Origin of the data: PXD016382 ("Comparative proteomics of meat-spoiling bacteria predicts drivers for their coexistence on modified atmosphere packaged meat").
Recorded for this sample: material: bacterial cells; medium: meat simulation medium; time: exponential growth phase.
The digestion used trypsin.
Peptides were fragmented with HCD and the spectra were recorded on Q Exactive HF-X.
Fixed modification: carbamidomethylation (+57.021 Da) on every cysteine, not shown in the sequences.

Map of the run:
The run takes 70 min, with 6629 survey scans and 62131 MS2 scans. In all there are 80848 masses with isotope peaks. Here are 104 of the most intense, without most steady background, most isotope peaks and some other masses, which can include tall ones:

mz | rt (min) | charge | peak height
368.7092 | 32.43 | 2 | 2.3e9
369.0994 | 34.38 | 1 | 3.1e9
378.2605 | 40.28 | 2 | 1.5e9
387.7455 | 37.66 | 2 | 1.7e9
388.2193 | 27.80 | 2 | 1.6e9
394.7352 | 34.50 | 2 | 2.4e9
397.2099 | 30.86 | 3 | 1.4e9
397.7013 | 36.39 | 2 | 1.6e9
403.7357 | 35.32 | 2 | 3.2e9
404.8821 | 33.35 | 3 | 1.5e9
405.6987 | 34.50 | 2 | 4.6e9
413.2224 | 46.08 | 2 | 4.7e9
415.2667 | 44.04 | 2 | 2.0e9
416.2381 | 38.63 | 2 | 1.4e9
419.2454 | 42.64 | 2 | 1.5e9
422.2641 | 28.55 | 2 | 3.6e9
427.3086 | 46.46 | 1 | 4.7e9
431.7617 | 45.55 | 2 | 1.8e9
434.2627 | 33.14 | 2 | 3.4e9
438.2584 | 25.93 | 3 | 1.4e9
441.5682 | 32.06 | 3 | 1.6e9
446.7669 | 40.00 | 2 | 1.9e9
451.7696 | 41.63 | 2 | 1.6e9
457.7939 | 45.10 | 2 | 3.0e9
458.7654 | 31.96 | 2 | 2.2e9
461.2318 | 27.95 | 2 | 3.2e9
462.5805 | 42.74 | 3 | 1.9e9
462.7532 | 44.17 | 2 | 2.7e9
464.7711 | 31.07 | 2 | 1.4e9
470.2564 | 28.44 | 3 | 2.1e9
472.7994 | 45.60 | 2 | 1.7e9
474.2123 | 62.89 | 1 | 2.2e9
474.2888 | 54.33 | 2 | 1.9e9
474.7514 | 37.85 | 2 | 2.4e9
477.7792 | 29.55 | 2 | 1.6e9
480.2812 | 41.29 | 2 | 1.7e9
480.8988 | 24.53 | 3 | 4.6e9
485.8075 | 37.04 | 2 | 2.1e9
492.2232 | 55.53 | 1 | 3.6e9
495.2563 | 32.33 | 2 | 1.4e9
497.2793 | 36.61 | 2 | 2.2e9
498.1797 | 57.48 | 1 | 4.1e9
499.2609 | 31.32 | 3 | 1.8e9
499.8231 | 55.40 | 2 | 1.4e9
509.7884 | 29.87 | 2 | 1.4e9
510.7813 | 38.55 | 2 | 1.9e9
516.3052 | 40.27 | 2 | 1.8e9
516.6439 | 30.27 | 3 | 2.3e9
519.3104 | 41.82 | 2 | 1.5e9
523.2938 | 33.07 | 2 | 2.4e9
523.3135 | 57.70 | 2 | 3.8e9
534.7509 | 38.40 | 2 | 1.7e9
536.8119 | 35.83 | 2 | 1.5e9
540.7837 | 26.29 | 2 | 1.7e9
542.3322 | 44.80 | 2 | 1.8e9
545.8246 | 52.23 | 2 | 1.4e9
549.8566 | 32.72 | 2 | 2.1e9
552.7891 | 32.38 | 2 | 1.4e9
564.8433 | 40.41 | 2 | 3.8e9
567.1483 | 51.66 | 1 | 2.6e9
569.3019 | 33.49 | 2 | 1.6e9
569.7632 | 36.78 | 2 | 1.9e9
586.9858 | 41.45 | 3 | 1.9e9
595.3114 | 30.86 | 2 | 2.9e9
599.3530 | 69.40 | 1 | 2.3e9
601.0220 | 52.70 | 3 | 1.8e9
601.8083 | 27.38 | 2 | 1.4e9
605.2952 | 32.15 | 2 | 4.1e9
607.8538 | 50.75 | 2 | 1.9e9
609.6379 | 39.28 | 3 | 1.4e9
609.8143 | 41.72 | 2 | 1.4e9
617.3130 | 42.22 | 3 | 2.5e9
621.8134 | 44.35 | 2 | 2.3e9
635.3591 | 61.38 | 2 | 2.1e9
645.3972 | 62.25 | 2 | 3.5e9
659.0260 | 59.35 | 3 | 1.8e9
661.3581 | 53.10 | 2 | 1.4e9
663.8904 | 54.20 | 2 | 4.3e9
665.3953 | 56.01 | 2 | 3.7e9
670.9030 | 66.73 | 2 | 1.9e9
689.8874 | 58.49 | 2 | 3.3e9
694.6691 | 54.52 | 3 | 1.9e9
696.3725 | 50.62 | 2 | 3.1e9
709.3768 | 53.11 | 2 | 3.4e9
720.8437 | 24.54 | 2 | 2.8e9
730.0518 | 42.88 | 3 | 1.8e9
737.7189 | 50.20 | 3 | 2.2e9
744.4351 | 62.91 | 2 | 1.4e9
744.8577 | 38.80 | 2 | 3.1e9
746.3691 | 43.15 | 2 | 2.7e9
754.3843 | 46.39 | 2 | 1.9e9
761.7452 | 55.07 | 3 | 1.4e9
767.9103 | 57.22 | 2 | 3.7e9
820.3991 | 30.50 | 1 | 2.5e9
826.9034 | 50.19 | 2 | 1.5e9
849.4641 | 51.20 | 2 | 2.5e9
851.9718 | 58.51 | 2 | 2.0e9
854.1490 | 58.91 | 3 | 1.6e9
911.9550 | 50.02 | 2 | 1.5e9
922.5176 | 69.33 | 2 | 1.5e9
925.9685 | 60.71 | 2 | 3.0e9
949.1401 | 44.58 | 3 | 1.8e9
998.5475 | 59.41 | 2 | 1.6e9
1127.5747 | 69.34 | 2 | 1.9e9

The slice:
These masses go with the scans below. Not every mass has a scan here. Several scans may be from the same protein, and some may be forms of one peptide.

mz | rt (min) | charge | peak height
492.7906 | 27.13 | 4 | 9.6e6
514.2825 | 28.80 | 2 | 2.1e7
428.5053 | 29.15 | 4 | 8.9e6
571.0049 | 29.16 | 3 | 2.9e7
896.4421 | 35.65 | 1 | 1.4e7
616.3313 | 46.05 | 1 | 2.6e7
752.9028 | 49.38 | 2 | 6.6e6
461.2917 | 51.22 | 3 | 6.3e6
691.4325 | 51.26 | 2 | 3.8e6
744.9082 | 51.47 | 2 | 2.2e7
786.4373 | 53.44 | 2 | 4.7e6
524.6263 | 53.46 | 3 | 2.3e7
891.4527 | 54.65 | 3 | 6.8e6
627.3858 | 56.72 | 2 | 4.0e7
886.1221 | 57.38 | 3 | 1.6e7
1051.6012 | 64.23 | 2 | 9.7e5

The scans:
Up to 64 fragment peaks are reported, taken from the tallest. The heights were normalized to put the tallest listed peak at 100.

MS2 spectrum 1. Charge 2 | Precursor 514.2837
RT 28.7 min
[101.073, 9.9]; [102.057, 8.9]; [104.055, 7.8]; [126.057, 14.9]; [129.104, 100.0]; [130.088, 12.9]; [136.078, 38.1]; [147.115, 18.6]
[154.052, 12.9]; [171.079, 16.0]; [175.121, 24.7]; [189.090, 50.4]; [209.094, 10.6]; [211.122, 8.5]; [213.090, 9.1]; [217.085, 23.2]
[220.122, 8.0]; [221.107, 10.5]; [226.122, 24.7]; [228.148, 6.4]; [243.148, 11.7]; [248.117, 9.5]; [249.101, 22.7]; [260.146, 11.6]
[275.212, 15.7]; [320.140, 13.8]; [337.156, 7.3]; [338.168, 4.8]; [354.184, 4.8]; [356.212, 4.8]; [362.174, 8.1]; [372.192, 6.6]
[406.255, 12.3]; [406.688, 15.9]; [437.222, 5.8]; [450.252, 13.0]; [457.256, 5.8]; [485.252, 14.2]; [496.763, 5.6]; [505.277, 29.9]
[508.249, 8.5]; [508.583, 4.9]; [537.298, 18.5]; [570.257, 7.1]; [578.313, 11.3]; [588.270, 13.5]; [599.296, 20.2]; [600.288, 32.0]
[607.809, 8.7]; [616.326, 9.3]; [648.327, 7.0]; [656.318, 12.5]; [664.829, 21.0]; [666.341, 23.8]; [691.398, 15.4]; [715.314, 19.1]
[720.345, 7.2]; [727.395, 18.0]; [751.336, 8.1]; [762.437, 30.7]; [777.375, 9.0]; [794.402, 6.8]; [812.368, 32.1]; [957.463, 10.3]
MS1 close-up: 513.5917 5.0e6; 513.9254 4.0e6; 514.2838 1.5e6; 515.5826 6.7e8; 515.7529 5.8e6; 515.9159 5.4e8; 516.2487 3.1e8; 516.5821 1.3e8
What each peak is:
175.121	y1
691.398	y5
762.437	y6
450.252	b4
578.313	b5
248.117	b2-H2O
249.101	b2-NH3
320.140	b3-NH3
101.073	a1
505.277	prec-H2O++
Putative peptide: QHALQQFR (confidence 99%)
Source protein: DEAD/DEAH box helicase (RAK27_08325, A0AAW9K1C6)
Probable second peptide in the scan: ARQENKPDYFDR (3+), giving b2 228.148, b3 356.212, y3 437.222, b4 485.252, b5 599.296, y4 600.288, y5 715.314, b6 727.395, y6 812.368

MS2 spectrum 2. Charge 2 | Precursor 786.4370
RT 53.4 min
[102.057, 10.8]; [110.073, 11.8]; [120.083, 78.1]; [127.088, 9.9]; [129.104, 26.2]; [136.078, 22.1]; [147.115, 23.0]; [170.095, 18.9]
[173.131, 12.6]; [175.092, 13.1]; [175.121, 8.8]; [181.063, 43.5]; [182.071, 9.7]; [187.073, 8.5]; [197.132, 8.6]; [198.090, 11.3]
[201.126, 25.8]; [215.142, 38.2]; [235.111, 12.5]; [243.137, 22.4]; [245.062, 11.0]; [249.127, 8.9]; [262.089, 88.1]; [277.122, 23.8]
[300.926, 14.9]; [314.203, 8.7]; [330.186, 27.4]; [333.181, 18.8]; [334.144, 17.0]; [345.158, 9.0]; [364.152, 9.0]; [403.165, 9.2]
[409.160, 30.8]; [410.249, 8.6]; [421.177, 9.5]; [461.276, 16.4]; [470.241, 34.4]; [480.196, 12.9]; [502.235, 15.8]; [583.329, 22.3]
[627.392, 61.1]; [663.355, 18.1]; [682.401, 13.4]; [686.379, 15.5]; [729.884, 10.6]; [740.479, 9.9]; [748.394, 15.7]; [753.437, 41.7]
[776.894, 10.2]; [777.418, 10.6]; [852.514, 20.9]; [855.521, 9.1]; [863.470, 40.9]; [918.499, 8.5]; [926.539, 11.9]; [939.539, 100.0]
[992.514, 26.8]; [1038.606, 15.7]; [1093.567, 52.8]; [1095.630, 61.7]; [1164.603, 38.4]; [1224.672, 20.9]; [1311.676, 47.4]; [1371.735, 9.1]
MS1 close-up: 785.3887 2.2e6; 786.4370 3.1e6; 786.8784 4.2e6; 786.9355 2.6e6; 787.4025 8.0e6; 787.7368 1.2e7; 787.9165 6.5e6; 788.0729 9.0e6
What each peak is:
147.115	y1
333.181	y3
470.241	y4
583.329	y5
682.401	y6
753.437	y7
852.514	y8
939.539	y9
1038.606	y10
1095.630	y11
1224.672	y12
1371.735	y13
686.379	y13++
729.884	y14++
201.126	b2
129.104	y1-H2O
330.186	b3-H2O
173.131	a2
334.144	internal FEG
364.152	internal SFE
421.177	internal SFEG
102.057	immonium E
110.073	immonium H
120.083	immonium F
Putative peptide: LSFEGVSVAVLHGEK (confidence 99%)
Source protein: DEAD/DEAH box helicase (RAK27_08325, A0AAW9K1C6)

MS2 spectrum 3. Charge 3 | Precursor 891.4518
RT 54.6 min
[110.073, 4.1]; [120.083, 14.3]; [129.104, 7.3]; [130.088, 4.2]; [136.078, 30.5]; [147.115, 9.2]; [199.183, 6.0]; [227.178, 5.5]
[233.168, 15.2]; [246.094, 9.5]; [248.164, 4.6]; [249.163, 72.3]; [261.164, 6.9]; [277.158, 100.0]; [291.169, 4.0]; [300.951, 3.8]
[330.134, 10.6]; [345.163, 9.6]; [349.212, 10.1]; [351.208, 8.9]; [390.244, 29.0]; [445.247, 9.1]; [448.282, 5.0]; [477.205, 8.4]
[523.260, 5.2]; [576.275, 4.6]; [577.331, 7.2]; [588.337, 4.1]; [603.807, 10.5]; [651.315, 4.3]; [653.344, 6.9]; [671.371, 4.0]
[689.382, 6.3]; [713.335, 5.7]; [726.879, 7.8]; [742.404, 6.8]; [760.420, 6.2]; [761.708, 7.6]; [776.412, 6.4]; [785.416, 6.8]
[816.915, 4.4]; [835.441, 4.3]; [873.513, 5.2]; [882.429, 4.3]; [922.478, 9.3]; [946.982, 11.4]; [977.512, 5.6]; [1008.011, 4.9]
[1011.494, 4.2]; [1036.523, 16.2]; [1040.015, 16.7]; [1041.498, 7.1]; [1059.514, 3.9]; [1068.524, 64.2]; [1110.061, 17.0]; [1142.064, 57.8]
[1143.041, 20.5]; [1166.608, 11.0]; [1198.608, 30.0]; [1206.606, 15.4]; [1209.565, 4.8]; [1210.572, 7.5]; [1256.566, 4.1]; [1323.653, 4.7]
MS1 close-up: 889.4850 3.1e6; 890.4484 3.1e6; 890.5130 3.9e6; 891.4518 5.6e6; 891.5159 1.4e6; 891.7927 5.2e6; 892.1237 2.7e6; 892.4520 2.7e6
What each peak is:
147.115	y1
248.164	y2
349.212	y3
448.282	y4
577.331	y5
816.915	y14++
946.982	y16++
1011.494	y17++
1040.015	y18++
1068.524	y19++
1142.064	y20++
761.708	y20+++
1198.608	y21++
277.158	b2
390.244	b3
129.104	y1-H2O
130.088	y1-NH3
1008.011	y18-CH4SO++
1036.523	y19-CH4SO++
1059.514	y19-H2O++
1110.061	y20-CH4SO++
1166.608	y21-CH4SO++
249.163	a2
233.168	internal LF-CO
261.164	internal LF
120.083	immonium F
136.078	immonium Y
Putative peptide: LYLFGGELM[Oxidation]NERPETITDEVTTK (confidence 99%)
Source protein: DEAD/DEAH box helicase (RAK27_08325, A0AAW9K1C6)

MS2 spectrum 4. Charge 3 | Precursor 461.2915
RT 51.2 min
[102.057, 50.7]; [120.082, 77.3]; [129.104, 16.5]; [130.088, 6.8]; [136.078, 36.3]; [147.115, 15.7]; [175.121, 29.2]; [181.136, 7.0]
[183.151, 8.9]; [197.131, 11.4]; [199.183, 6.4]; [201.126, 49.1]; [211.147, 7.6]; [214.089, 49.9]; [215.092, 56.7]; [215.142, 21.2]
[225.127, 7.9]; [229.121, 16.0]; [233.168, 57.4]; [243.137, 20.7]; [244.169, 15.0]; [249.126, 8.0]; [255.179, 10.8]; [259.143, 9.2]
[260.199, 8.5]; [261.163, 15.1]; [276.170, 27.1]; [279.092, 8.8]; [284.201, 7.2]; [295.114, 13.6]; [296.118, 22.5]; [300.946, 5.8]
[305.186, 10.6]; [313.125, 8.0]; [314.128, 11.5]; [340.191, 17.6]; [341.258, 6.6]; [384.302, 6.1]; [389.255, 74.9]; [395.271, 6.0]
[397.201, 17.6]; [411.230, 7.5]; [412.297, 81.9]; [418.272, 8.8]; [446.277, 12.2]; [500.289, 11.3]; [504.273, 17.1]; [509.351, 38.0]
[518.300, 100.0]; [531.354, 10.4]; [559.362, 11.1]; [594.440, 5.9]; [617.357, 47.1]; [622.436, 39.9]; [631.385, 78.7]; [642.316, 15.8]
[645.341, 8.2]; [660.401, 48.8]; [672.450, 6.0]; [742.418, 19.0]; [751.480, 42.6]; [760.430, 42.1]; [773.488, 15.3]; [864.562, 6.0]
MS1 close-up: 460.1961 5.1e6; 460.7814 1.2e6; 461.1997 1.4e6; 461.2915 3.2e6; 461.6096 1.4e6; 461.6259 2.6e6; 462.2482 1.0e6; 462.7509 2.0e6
What each peak is:
175.121	y1
276.170	y2
389.255	y3
518.300	y4
631.385	y5
760.430	y6
341.258	b3
412.297	b4
509.351	b5
255.179	b5++
622.436	b6
751.480	b7
864.562	b8
259.143	y2-NH3
500.289	y4-H2O
742.418	y6-H2O
211.147	b2-NH3
395.271	b4-NH3
384.302	a4
594.440	a6
197.131	internal LT-H2O
215.142	internal LT
225.127	internal LE-H2O
243.137	internal LE
284.201	internal VIA
340.191	internal PLE
411.230	internal APLE
102.057	immonium E
Putative peptide: KVIAPLELELTR (confidence 99%)
Source protein: DEAD/DEAH box helicase (RAK27_08325, A0AAW9K1C6)
Probable second peptide in the scan: FLEIIGTK (2+), giving y1 147.115, b2 261.163, y3 305.186, y4 418.272, y5 531.354, y6 660.401, y7 773.488

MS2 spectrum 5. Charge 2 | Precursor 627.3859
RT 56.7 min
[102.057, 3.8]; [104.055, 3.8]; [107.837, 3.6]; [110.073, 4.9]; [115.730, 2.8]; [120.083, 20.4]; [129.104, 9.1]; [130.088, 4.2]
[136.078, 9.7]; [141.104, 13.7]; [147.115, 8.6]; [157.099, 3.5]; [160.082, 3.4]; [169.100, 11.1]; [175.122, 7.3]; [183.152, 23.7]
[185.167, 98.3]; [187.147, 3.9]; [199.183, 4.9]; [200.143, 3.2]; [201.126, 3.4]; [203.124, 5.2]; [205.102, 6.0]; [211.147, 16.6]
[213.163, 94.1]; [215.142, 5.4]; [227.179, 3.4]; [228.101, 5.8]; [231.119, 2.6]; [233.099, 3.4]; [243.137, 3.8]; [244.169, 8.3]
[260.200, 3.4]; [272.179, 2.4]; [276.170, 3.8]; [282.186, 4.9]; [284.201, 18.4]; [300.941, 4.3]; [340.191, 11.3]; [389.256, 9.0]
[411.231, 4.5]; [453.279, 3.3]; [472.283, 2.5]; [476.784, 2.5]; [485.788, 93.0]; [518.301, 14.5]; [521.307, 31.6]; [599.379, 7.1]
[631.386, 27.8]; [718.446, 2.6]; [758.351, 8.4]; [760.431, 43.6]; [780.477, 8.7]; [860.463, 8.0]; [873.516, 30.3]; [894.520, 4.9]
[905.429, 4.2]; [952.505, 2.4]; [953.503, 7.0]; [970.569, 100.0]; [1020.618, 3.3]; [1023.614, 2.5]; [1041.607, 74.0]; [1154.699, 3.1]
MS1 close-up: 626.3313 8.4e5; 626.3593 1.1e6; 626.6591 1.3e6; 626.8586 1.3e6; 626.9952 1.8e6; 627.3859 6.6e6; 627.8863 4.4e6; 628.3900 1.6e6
Relative to scan 4, this peptide measures about 128.10 Da lighter. Recurring here: that scan's y1, y2, y3, y4, y5 and y6. Shifted by that mass: that scan's b3 to 213.163 (b2 here), b4 to 284.201 (b3 here).
What each peak is:
175.122	y1
276.170	y2
389.256	y3
518.301	y4
631.386	y5
760.431	y6
873.516	y7
970.569	y8
485.788	y8++
1041.607	y9
521.307	y9++
1154.699	y10
213.163	b2
284.201	b3
476.784	y8-H2O++
185.167	a2
141.104	internal AP-CO
169.100	internal AP
183.152	internal PL-CO
187.147	internal LT-CO
211.147	internal PL
215.142	internal LT
243.137	internal LE
282.186	internal IAP
340.191	internal PLE
411.231	internal APLE
453.279	internal PLEL
102.057	immonium E
Putative peptide: VIAPLELELTR (confidence 99%)
Source protein: DEAD/DEAH box helicase (RAK27_08325, A0AAW9K1C6)

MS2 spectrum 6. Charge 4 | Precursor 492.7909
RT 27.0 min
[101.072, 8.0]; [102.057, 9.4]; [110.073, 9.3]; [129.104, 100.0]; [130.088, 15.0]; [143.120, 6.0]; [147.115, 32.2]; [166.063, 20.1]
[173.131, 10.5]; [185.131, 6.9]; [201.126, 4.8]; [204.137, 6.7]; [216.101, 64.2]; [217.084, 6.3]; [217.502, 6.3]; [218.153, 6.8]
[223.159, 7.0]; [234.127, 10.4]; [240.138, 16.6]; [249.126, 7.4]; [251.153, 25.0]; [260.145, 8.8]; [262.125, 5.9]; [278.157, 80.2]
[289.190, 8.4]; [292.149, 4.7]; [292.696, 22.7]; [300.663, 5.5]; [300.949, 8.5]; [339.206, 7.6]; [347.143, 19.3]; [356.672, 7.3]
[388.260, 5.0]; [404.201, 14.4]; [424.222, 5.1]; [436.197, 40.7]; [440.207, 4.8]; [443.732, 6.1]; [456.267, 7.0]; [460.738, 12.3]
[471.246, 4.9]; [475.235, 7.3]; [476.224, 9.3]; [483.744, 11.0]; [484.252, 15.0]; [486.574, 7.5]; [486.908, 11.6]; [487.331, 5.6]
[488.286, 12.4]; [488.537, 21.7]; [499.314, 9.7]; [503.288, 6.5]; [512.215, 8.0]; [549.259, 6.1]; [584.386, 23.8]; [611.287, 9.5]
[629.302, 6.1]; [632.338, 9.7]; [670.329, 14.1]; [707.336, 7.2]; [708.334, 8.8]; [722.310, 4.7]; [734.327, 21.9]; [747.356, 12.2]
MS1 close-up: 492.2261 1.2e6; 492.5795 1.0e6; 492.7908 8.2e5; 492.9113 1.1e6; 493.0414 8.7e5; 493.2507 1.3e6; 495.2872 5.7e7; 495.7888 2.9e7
What each peak is:
147.115	y1
173.131	y3++
487.331	y5
584.386	y6
292.696	y6++
499.314	y10++
129.104	y1-H2O
130.088	y1-NH3
240.138	b2-H2O
356.672	b6-H2O++
102.057	a1
488.286	prec-H2O++++
488.537	prec-NH3++++
101.072	immonium Q
Putative peptide: EKNTEQLKPSTKPAAVVK (confidence 90%)
Source protein: DEAD/DEAH box helicase (RAK27_08325, A0AAW9K1C6)
Probable second peptide in the scan: QDREVTDEDVAAK (3+), giving y2 218.153, y3 289.190, y4 388.260, y5 503.288, y6 632.338

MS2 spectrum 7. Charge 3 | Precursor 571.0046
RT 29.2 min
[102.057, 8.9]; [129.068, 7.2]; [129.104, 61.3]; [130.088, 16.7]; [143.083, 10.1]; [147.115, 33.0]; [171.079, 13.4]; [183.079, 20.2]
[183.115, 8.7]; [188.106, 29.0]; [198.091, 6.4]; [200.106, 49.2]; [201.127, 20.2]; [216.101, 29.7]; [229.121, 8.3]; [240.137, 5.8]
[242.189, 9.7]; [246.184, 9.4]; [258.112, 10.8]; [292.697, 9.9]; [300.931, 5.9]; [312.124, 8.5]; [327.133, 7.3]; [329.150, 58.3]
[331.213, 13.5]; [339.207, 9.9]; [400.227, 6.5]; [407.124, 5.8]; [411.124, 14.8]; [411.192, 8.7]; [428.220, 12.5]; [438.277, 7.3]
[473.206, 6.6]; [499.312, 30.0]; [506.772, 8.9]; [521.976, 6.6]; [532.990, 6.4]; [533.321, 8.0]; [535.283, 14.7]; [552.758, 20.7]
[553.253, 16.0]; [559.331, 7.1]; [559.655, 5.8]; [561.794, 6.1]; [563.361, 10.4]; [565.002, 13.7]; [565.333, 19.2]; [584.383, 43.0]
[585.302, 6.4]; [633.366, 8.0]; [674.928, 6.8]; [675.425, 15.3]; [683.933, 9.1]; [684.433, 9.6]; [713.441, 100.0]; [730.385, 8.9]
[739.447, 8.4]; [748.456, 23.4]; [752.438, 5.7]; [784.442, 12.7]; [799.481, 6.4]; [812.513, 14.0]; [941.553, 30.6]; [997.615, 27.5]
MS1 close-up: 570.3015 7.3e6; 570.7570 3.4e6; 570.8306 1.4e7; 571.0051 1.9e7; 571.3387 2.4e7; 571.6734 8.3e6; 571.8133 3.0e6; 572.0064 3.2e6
Relative to scan 6, this peptide measures about 257.14 Da lighter. The peaks in common include scan 6's y1, y6, y6++ and y10++.
What each peak is:
147.115	y1
246.184	y2
584.383	y6
292.697	y6++
997.615	y10
499.312	y10++
563.361	y11++
683.933	y13++
748.456	y14++
532.990	y15+++
216.101	b2
473.206	b4
129.104	y1-H2O
130.088	y1-NH3
674.928	y13-H2O++
675.425	y13-NH3++
739.447	y14-H2O++
198.091	b2-H2O
327.133	b3-H2O
188.106	a2
565.002	prec-H2O+++
565.333	prec-NH3+++
240.137	internal PAA
339.207	internal PAAV
438.277	internal PAAVV
102.057	immonium E
533.321	y15+++ 13C
684.433	y13++ 13C
Putative peptide: NTEQLKPSTKPAAVVK (confidence 99%)
Source protein: DEAD/DEAH box helicase (RAK27_08325, A0AAW9K1C6)

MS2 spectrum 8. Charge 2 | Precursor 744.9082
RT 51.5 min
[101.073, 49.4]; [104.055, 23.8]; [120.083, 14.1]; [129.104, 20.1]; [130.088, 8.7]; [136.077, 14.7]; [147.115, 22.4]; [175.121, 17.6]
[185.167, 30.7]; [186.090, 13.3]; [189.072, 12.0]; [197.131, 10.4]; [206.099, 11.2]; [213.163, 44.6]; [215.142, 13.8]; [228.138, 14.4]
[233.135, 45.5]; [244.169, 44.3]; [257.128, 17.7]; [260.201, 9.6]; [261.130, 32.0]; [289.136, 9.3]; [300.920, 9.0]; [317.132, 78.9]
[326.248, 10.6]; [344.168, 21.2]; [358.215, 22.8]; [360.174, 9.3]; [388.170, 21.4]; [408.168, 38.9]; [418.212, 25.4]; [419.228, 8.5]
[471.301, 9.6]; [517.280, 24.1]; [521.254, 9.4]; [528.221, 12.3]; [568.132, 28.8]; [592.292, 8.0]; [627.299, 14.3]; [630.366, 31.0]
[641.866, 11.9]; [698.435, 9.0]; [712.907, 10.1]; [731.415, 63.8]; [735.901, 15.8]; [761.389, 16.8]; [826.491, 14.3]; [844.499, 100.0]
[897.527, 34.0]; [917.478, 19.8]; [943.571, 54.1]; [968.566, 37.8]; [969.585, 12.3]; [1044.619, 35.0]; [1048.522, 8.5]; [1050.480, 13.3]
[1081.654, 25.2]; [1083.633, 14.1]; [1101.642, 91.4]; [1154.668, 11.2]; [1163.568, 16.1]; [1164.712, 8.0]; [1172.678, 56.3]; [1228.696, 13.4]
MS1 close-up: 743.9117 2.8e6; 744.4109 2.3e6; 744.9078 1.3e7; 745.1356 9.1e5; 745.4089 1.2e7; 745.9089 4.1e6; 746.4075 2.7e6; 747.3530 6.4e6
What each peak is:
175.121	y1
418.212	y3
517.280	y4
630.366	y5
731.415	y6
844.499	y7
943.571	y8
1044.619	y9
1101.642	y10
1172.678	y11
189.072	b2
317.132	b3
388.170	b4
826.491	y7-H2O
1083.633	y10-H2O
1154.668	y11-H2O
641.866	y12-H2O++
627.299	b7-H2O
289.136	a3
360.174	a4
735.901	prec-H2O++
186.090	internal GQ
197.131	internal LT-H2O
215.142	internal LT
257.128	internal GQA
101.073	immonium Q
104.055	immonium M
Putative peptide: MGQAGTVLTLVNER (confidence 99%)
Source protein: DEAD/DEAH box helicase (RAK27_08325, A0AAW9K1C6)
Probable second peptide in the scan: IVINMGVGDAVSNAK (2+), giving y1 147.115, b2 213.163, b3 326.248, y4 419.228, y8 761.389, y10 917.478, y11 1048.522

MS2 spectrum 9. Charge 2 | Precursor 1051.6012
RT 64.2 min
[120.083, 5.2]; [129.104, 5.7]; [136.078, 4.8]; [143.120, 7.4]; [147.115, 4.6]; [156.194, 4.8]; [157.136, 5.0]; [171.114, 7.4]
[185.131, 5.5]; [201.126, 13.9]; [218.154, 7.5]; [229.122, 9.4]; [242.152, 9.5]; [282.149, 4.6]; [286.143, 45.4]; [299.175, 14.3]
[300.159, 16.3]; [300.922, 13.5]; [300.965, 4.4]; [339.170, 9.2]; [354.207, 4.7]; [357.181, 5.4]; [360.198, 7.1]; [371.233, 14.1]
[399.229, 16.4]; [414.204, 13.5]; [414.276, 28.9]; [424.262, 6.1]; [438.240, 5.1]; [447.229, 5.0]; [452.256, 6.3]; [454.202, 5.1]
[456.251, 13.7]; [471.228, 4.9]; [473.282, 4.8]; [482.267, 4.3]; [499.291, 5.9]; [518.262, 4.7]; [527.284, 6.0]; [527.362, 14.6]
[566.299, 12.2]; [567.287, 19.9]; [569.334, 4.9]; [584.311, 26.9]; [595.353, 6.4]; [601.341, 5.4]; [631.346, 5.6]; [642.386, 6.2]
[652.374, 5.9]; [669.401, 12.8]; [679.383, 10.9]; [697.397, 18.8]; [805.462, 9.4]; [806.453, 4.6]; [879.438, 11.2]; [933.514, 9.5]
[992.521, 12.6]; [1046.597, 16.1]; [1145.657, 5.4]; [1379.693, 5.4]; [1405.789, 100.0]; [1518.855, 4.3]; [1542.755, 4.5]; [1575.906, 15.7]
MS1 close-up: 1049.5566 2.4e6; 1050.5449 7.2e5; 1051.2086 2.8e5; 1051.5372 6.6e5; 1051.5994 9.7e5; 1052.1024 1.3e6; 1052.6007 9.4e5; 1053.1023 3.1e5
What each peak is:
147.115	y1
218.154	y2
414.276	y4
527.362	y5
642.386	y6
805.462	y7
933.514	y8
1046.597	y9
1145.657	y10
1405.789	y12
1518.855	y13
1575.906	y14
171.114	b2
286.143	b3
399.229	b4
527.284	b5
584.311	b6
697.397	b7
129.104	y1-H2O
201.126	y2-NH3
566.299	b6-H2O
567.287	b6-NH3
679.383	b7-H2O
143.120	a2
371.233	a4
499.291	a5
669.401	a7
229.122	internal LD
242.152	internal IQ
299.175	internal IQG
357.181	internal DIQ
360.198	internal PYV
414.204	internal DIQG
473.282	internal LPYV
601.341	internal PYVIQ
136.078	immonium Y
Putative peptide: GLDIQGLPYVIQYDLPVAK (confidence 90%)
Source protein: DEAD/DEAH box helicase (RAK27_08325, A0AAW9K1C6)

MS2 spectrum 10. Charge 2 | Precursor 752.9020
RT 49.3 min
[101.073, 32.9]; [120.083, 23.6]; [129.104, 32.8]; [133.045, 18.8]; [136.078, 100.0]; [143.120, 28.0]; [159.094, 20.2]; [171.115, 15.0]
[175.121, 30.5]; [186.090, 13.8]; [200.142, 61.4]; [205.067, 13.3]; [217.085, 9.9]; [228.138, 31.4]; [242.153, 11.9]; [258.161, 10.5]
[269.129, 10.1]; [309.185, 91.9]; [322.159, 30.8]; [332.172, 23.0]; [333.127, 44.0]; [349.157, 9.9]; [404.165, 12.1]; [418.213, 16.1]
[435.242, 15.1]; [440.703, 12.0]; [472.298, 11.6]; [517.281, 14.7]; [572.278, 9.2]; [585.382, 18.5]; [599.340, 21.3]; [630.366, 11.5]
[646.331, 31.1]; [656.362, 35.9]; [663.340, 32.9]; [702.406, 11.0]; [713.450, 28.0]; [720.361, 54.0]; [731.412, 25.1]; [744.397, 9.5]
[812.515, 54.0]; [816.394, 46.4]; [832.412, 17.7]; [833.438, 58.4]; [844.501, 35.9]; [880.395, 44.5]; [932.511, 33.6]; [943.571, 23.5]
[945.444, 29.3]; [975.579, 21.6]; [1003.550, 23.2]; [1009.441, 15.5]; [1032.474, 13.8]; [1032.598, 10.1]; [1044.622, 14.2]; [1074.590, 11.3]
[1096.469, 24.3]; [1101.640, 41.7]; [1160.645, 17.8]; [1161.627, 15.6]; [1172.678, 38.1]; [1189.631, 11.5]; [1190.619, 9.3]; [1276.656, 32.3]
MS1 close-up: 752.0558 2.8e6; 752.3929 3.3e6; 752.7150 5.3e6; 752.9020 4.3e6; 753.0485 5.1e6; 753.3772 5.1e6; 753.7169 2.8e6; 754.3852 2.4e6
Compared with scan 8, this peptide measures about 15.99 Da heavier. Recurring here: that scan's y4, y5, y6, y7, y8, y9, y10 and y11. Moved by the same mass: scan 8's b2 to 205.067, b3 to 333.127, b4 to 404.165.
What each peak is:
175.121	y1
418.213	y3
517.281	y4
630.366	y5
731.412	y6
844.501	y7
943.571	y8
1044.622	y9
1101.640	y10
1172.678	y11
205.067	b2
333.127	b3
404.165	b4
269.129	b3-CH4SO
744.397	prec-NH3++
101.073	immonium Q
Putative peptide: M[Oxidation]GQAGTVLTLVNER (confidence 99%)
Source protein: DEAD/DEAH box helicase (RAK27_08325, A0AAW9K1C6)
Probable second peptide in the scan: KPVFLQVYGQSECGPMIM[Oxidation]R (3+), giving y2 322.159, y3 435.242, b4 472.298, b5 585.382, y5 663.340, y6 720.361, b7 812.515, y7 880.395, b8 975.579, y8 1009.441, b9 1032.598, y9 1096.469

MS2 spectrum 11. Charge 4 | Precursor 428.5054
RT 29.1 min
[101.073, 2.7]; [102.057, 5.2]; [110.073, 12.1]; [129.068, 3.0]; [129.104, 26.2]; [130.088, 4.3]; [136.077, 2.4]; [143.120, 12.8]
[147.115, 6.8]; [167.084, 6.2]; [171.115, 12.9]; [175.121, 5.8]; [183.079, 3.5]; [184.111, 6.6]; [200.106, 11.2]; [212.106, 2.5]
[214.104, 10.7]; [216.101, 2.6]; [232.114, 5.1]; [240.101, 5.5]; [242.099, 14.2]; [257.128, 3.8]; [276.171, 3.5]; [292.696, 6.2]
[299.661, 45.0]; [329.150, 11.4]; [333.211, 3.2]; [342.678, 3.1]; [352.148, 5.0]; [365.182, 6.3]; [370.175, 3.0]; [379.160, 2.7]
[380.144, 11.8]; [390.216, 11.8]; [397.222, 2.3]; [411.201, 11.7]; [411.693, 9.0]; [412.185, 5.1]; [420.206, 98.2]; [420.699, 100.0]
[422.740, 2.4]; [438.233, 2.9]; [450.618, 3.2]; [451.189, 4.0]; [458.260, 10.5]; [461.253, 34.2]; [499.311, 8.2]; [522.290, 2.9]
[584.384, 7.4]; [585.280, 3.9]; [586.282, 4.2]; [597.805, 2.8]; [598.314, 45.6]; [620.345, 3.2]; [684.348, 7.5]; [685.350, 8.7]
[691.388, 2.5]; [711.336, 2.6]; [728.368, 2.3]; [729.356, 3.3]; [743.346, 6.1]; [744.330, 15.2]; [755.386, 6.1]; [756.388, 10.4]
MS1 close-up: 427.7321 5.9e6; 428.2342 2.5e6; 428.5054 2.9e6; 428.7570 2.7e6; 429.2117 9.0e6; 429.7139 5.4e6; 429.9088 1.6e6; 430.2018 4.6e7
The same neutral mass as scan 7, at another charge and at about the same time. The peaks in common include scan 7's b2, y1, y6, y6++ and y10++.
What each peak is:
147.115	y1
584.384	y6
292.696	y6++
499.311	y10++
333.211	y10+++
216.101	b2
129.104	y1-H2O
130.088	y1-NH3
397.222	b7-H2O++
101.073	immonium Q
102.057	immonium E
Putative peptide: NTEQLKPSTKPAAVVK (confidence 90%)
Source protein: DEAD/DEAH box helicase (RAK27_08325, A0AAW9K1C6)

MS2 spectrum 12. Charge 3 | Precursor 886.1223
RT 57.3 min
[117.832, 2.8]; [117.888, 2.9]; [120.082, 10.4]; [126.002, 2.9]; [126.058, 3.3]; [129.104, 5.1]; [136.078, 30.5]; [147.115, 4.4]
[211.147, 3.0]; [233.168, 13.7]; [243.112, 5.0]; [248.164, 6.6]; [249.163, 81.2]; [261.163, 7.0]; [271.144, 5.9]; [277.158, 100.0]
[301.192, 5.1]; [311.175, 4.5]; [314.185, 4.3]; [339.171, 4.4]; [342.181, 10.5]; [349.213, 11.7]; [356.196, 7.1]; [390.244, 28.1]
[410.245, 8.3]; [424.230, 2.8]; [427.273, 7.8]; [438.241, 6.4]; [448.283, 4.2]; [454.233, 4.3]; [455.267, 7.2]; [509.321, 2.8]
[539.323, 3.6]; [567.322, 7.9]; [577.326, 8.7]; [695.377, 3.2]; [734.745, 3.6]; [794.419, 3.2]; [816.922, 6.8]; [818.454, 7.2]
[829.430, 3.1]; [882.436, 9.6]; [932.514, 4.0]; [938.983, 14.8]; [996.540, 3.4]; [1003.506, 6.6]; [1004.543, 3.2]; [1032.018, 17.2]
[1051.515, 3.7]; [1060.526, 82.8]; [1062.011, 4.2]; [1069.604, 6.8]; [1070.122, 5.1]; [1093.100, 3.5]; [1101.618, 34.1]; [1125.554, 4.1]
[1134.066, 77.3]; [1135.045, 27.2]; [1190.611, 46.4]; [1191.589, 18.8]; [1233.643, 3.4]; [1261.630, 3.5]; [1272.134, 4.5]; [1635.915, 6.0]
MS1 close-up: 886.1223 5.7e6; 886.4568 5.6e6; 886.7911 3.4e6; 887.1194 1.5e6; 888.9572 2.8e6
Compared with scan 3, the neutral mass is about 15.99 Da lighter. Recurring here: that scan's b2, b3, y1, y2, y3, y4, y5 and y14++. Moved by the same mass, divided by the ion's charge: that scan's y16++ to 938.983, y17++ to 1003.506, y18++ to 1032.018, y19++ to 1060.526, y20++ to 1134.066.
What each peak is:
147.115	y1
248.164	y2
349.213	y3
448.283	y4
577.326	y5
1233.643	y11
695.377	y12++
816.922	y14++
882.436	y15++
938.983	y16++
1003.506	y17++
1032.018	y18++
1060.526	y19++
1134.066	y20++
1190.611	y21++
1272.134	y22++
277.158	b2
390.244	b3
129.104	y1-H2O
1051.515	y19-H2O++
1125.554	y20-NH3++
249.163	a2
233.168	internal LF-CO
261.163	internal LF
424.230	internal YLF
120.082	immonium F
136.078	immonium Y
Putative peptide: LYLFGGELMNERPETITDEVTTK (confidence 99%)
Source protein: DEAD/DEAH box helicase (RAK27_08325, A0AAW9K1C6)
Probable second peptide in the scan: VGNALPLENIPVGTVIHNIEM[Oxidation]KPGK (3+), giving b3 271.144, y3 301.192, b4 342.181, b5 455.267, y7 818.454, y15 1635.915

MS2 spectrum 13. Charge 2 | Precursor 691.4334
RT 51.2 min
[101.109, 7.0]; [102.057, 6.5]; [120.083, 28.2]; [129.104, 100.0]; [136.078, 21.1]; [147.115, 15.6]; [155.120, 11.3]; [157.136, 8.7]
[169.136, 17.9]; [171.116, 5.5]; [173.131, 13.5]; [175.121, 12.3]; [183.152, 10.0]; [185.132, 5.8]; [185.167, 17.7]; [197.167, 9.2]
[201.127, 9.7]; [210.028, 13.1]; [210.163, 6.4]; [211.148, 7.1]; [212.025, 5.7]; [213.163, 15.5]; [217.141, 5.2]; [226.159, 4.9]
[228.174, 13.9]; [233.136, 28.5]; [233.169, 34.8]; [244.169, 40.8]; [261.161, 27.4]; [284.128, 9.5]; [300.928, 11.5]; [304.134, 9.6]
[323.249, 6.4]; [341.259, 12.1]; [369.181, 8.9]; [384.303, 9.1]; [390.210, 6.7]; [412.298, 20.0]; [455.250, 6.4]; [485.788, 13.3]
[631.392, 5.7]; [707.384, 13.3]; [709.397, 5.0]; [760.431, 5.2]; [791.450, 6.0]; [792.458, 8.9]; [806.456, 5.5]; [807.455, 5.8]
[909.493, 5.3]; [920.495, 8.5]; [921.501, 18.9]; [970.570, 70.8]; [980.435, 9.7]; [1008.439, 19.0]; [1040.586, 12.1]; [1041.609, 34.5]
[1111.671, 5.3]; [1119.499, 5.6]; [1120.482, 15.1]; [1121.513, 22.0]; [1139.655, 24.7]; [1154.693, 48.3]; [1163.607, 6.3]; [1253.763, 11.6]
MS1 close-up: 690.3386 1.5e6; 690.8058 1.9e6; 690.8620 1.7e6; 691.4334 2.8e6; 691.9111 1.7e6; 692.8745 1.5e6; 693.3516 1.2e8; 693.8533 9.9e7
The same neutral mass as scan 4, in a different charge state and at about the same time. Recurring here: scan 4's b3, b4, y1, y5 and y6.
What each peak is:
175.121	y1
631.392	y5
760.431	y6
970.570	y8
485.788	y8++
1041.609	y9
1154.693	y10
1253.763	y11
228.174	b2
341.259	b3
412.298	b4
210.163	b2-H2O
211.148	b2-NH3
323.249	b3-H2O
101.109	a1
384.303	a4
102.057	immonium E
Putative peptide: KVIAPLELELTR (confidence 99%)
Source protein: DEAD/DEAH box helicase (RAK27_08325, A0AAW9K1C6)

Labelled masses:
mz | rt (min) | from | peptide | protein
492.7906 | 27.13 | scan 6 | EKNTEQLKPSTKPAAVVK | DEAD/DEAH box helicase (A0AAW9K1C6)
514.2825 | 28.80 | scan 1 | QHALQQFR | DEAD/DEAH box helicase (A0AAW9K1C6)
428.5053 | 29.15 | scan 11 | NTEQLKPSTKPAAVVK | DEAD/DEAH box helicase (A0AAW9K1C6)
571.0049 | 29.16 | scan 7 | NTEQLKPSTKPAAVVK | DEAD/DEAH box helicase (A0AAW9K1C6)
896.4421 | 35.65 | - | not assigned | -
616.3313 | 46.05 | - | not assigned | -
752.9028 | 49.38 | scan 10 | M[Oxidation]GQAGTVLTLVNER | DEAD/DEAH box helicase (A0AAW9K1C6)
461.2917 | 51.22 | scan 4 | KVIAPLELELTR | DEAD/DEAH box helicase (A0AAW9K1C6)
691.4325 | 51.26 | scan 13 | KVIAPLELELTR | DEAD/DEAH box helicase (A0AAW9K1C6)
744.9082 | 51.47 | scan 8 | MGQAGTVLTLVNER | DEAD/DEAH box helicase (A0AAW9K1C6)
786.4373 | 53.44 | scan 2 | LSFEGVSVAVLHGEK | DEAD/DEAH box helicase (A0AAW9K1C6)
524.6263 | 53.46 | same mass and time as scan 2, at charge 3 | LSFEGVSVAVLHGEK | DEAD/DEAH box helicase (A0AAW9K1C6)
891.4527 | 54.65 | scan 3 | LYLFGGELM[Oxidation]NERPETITDEVTTK | DEAD/DEAH box helicase (A0AAW9K1C6)
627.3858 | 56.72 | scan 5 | VIAPLELELTR | DEAD/DEAH box helicase (A0AAW9K1C6)
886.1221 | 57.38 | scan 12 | LYLFGGELMNERPETITDEVTTK | DEAD/DEAH box helicase (A0AAW9K1C6)
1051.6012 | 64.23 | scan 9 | GLDIQGLPYVIQYDLPVAK | DEAD/DEAH box helicase (A0AAW9K1C6)

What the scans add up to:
- Scans 1, 2, 3, 4, 5, 6, 7, 8, 9, 10, 11, 12 and 13: 9 peptides of DEAD/DEAH box helicase (RAK27_08325, A0AAW9K1C6). These scans cover residues 253-267, 273-280, 296-314, 327-340, 347-381 and 392-409 of its 429 residues.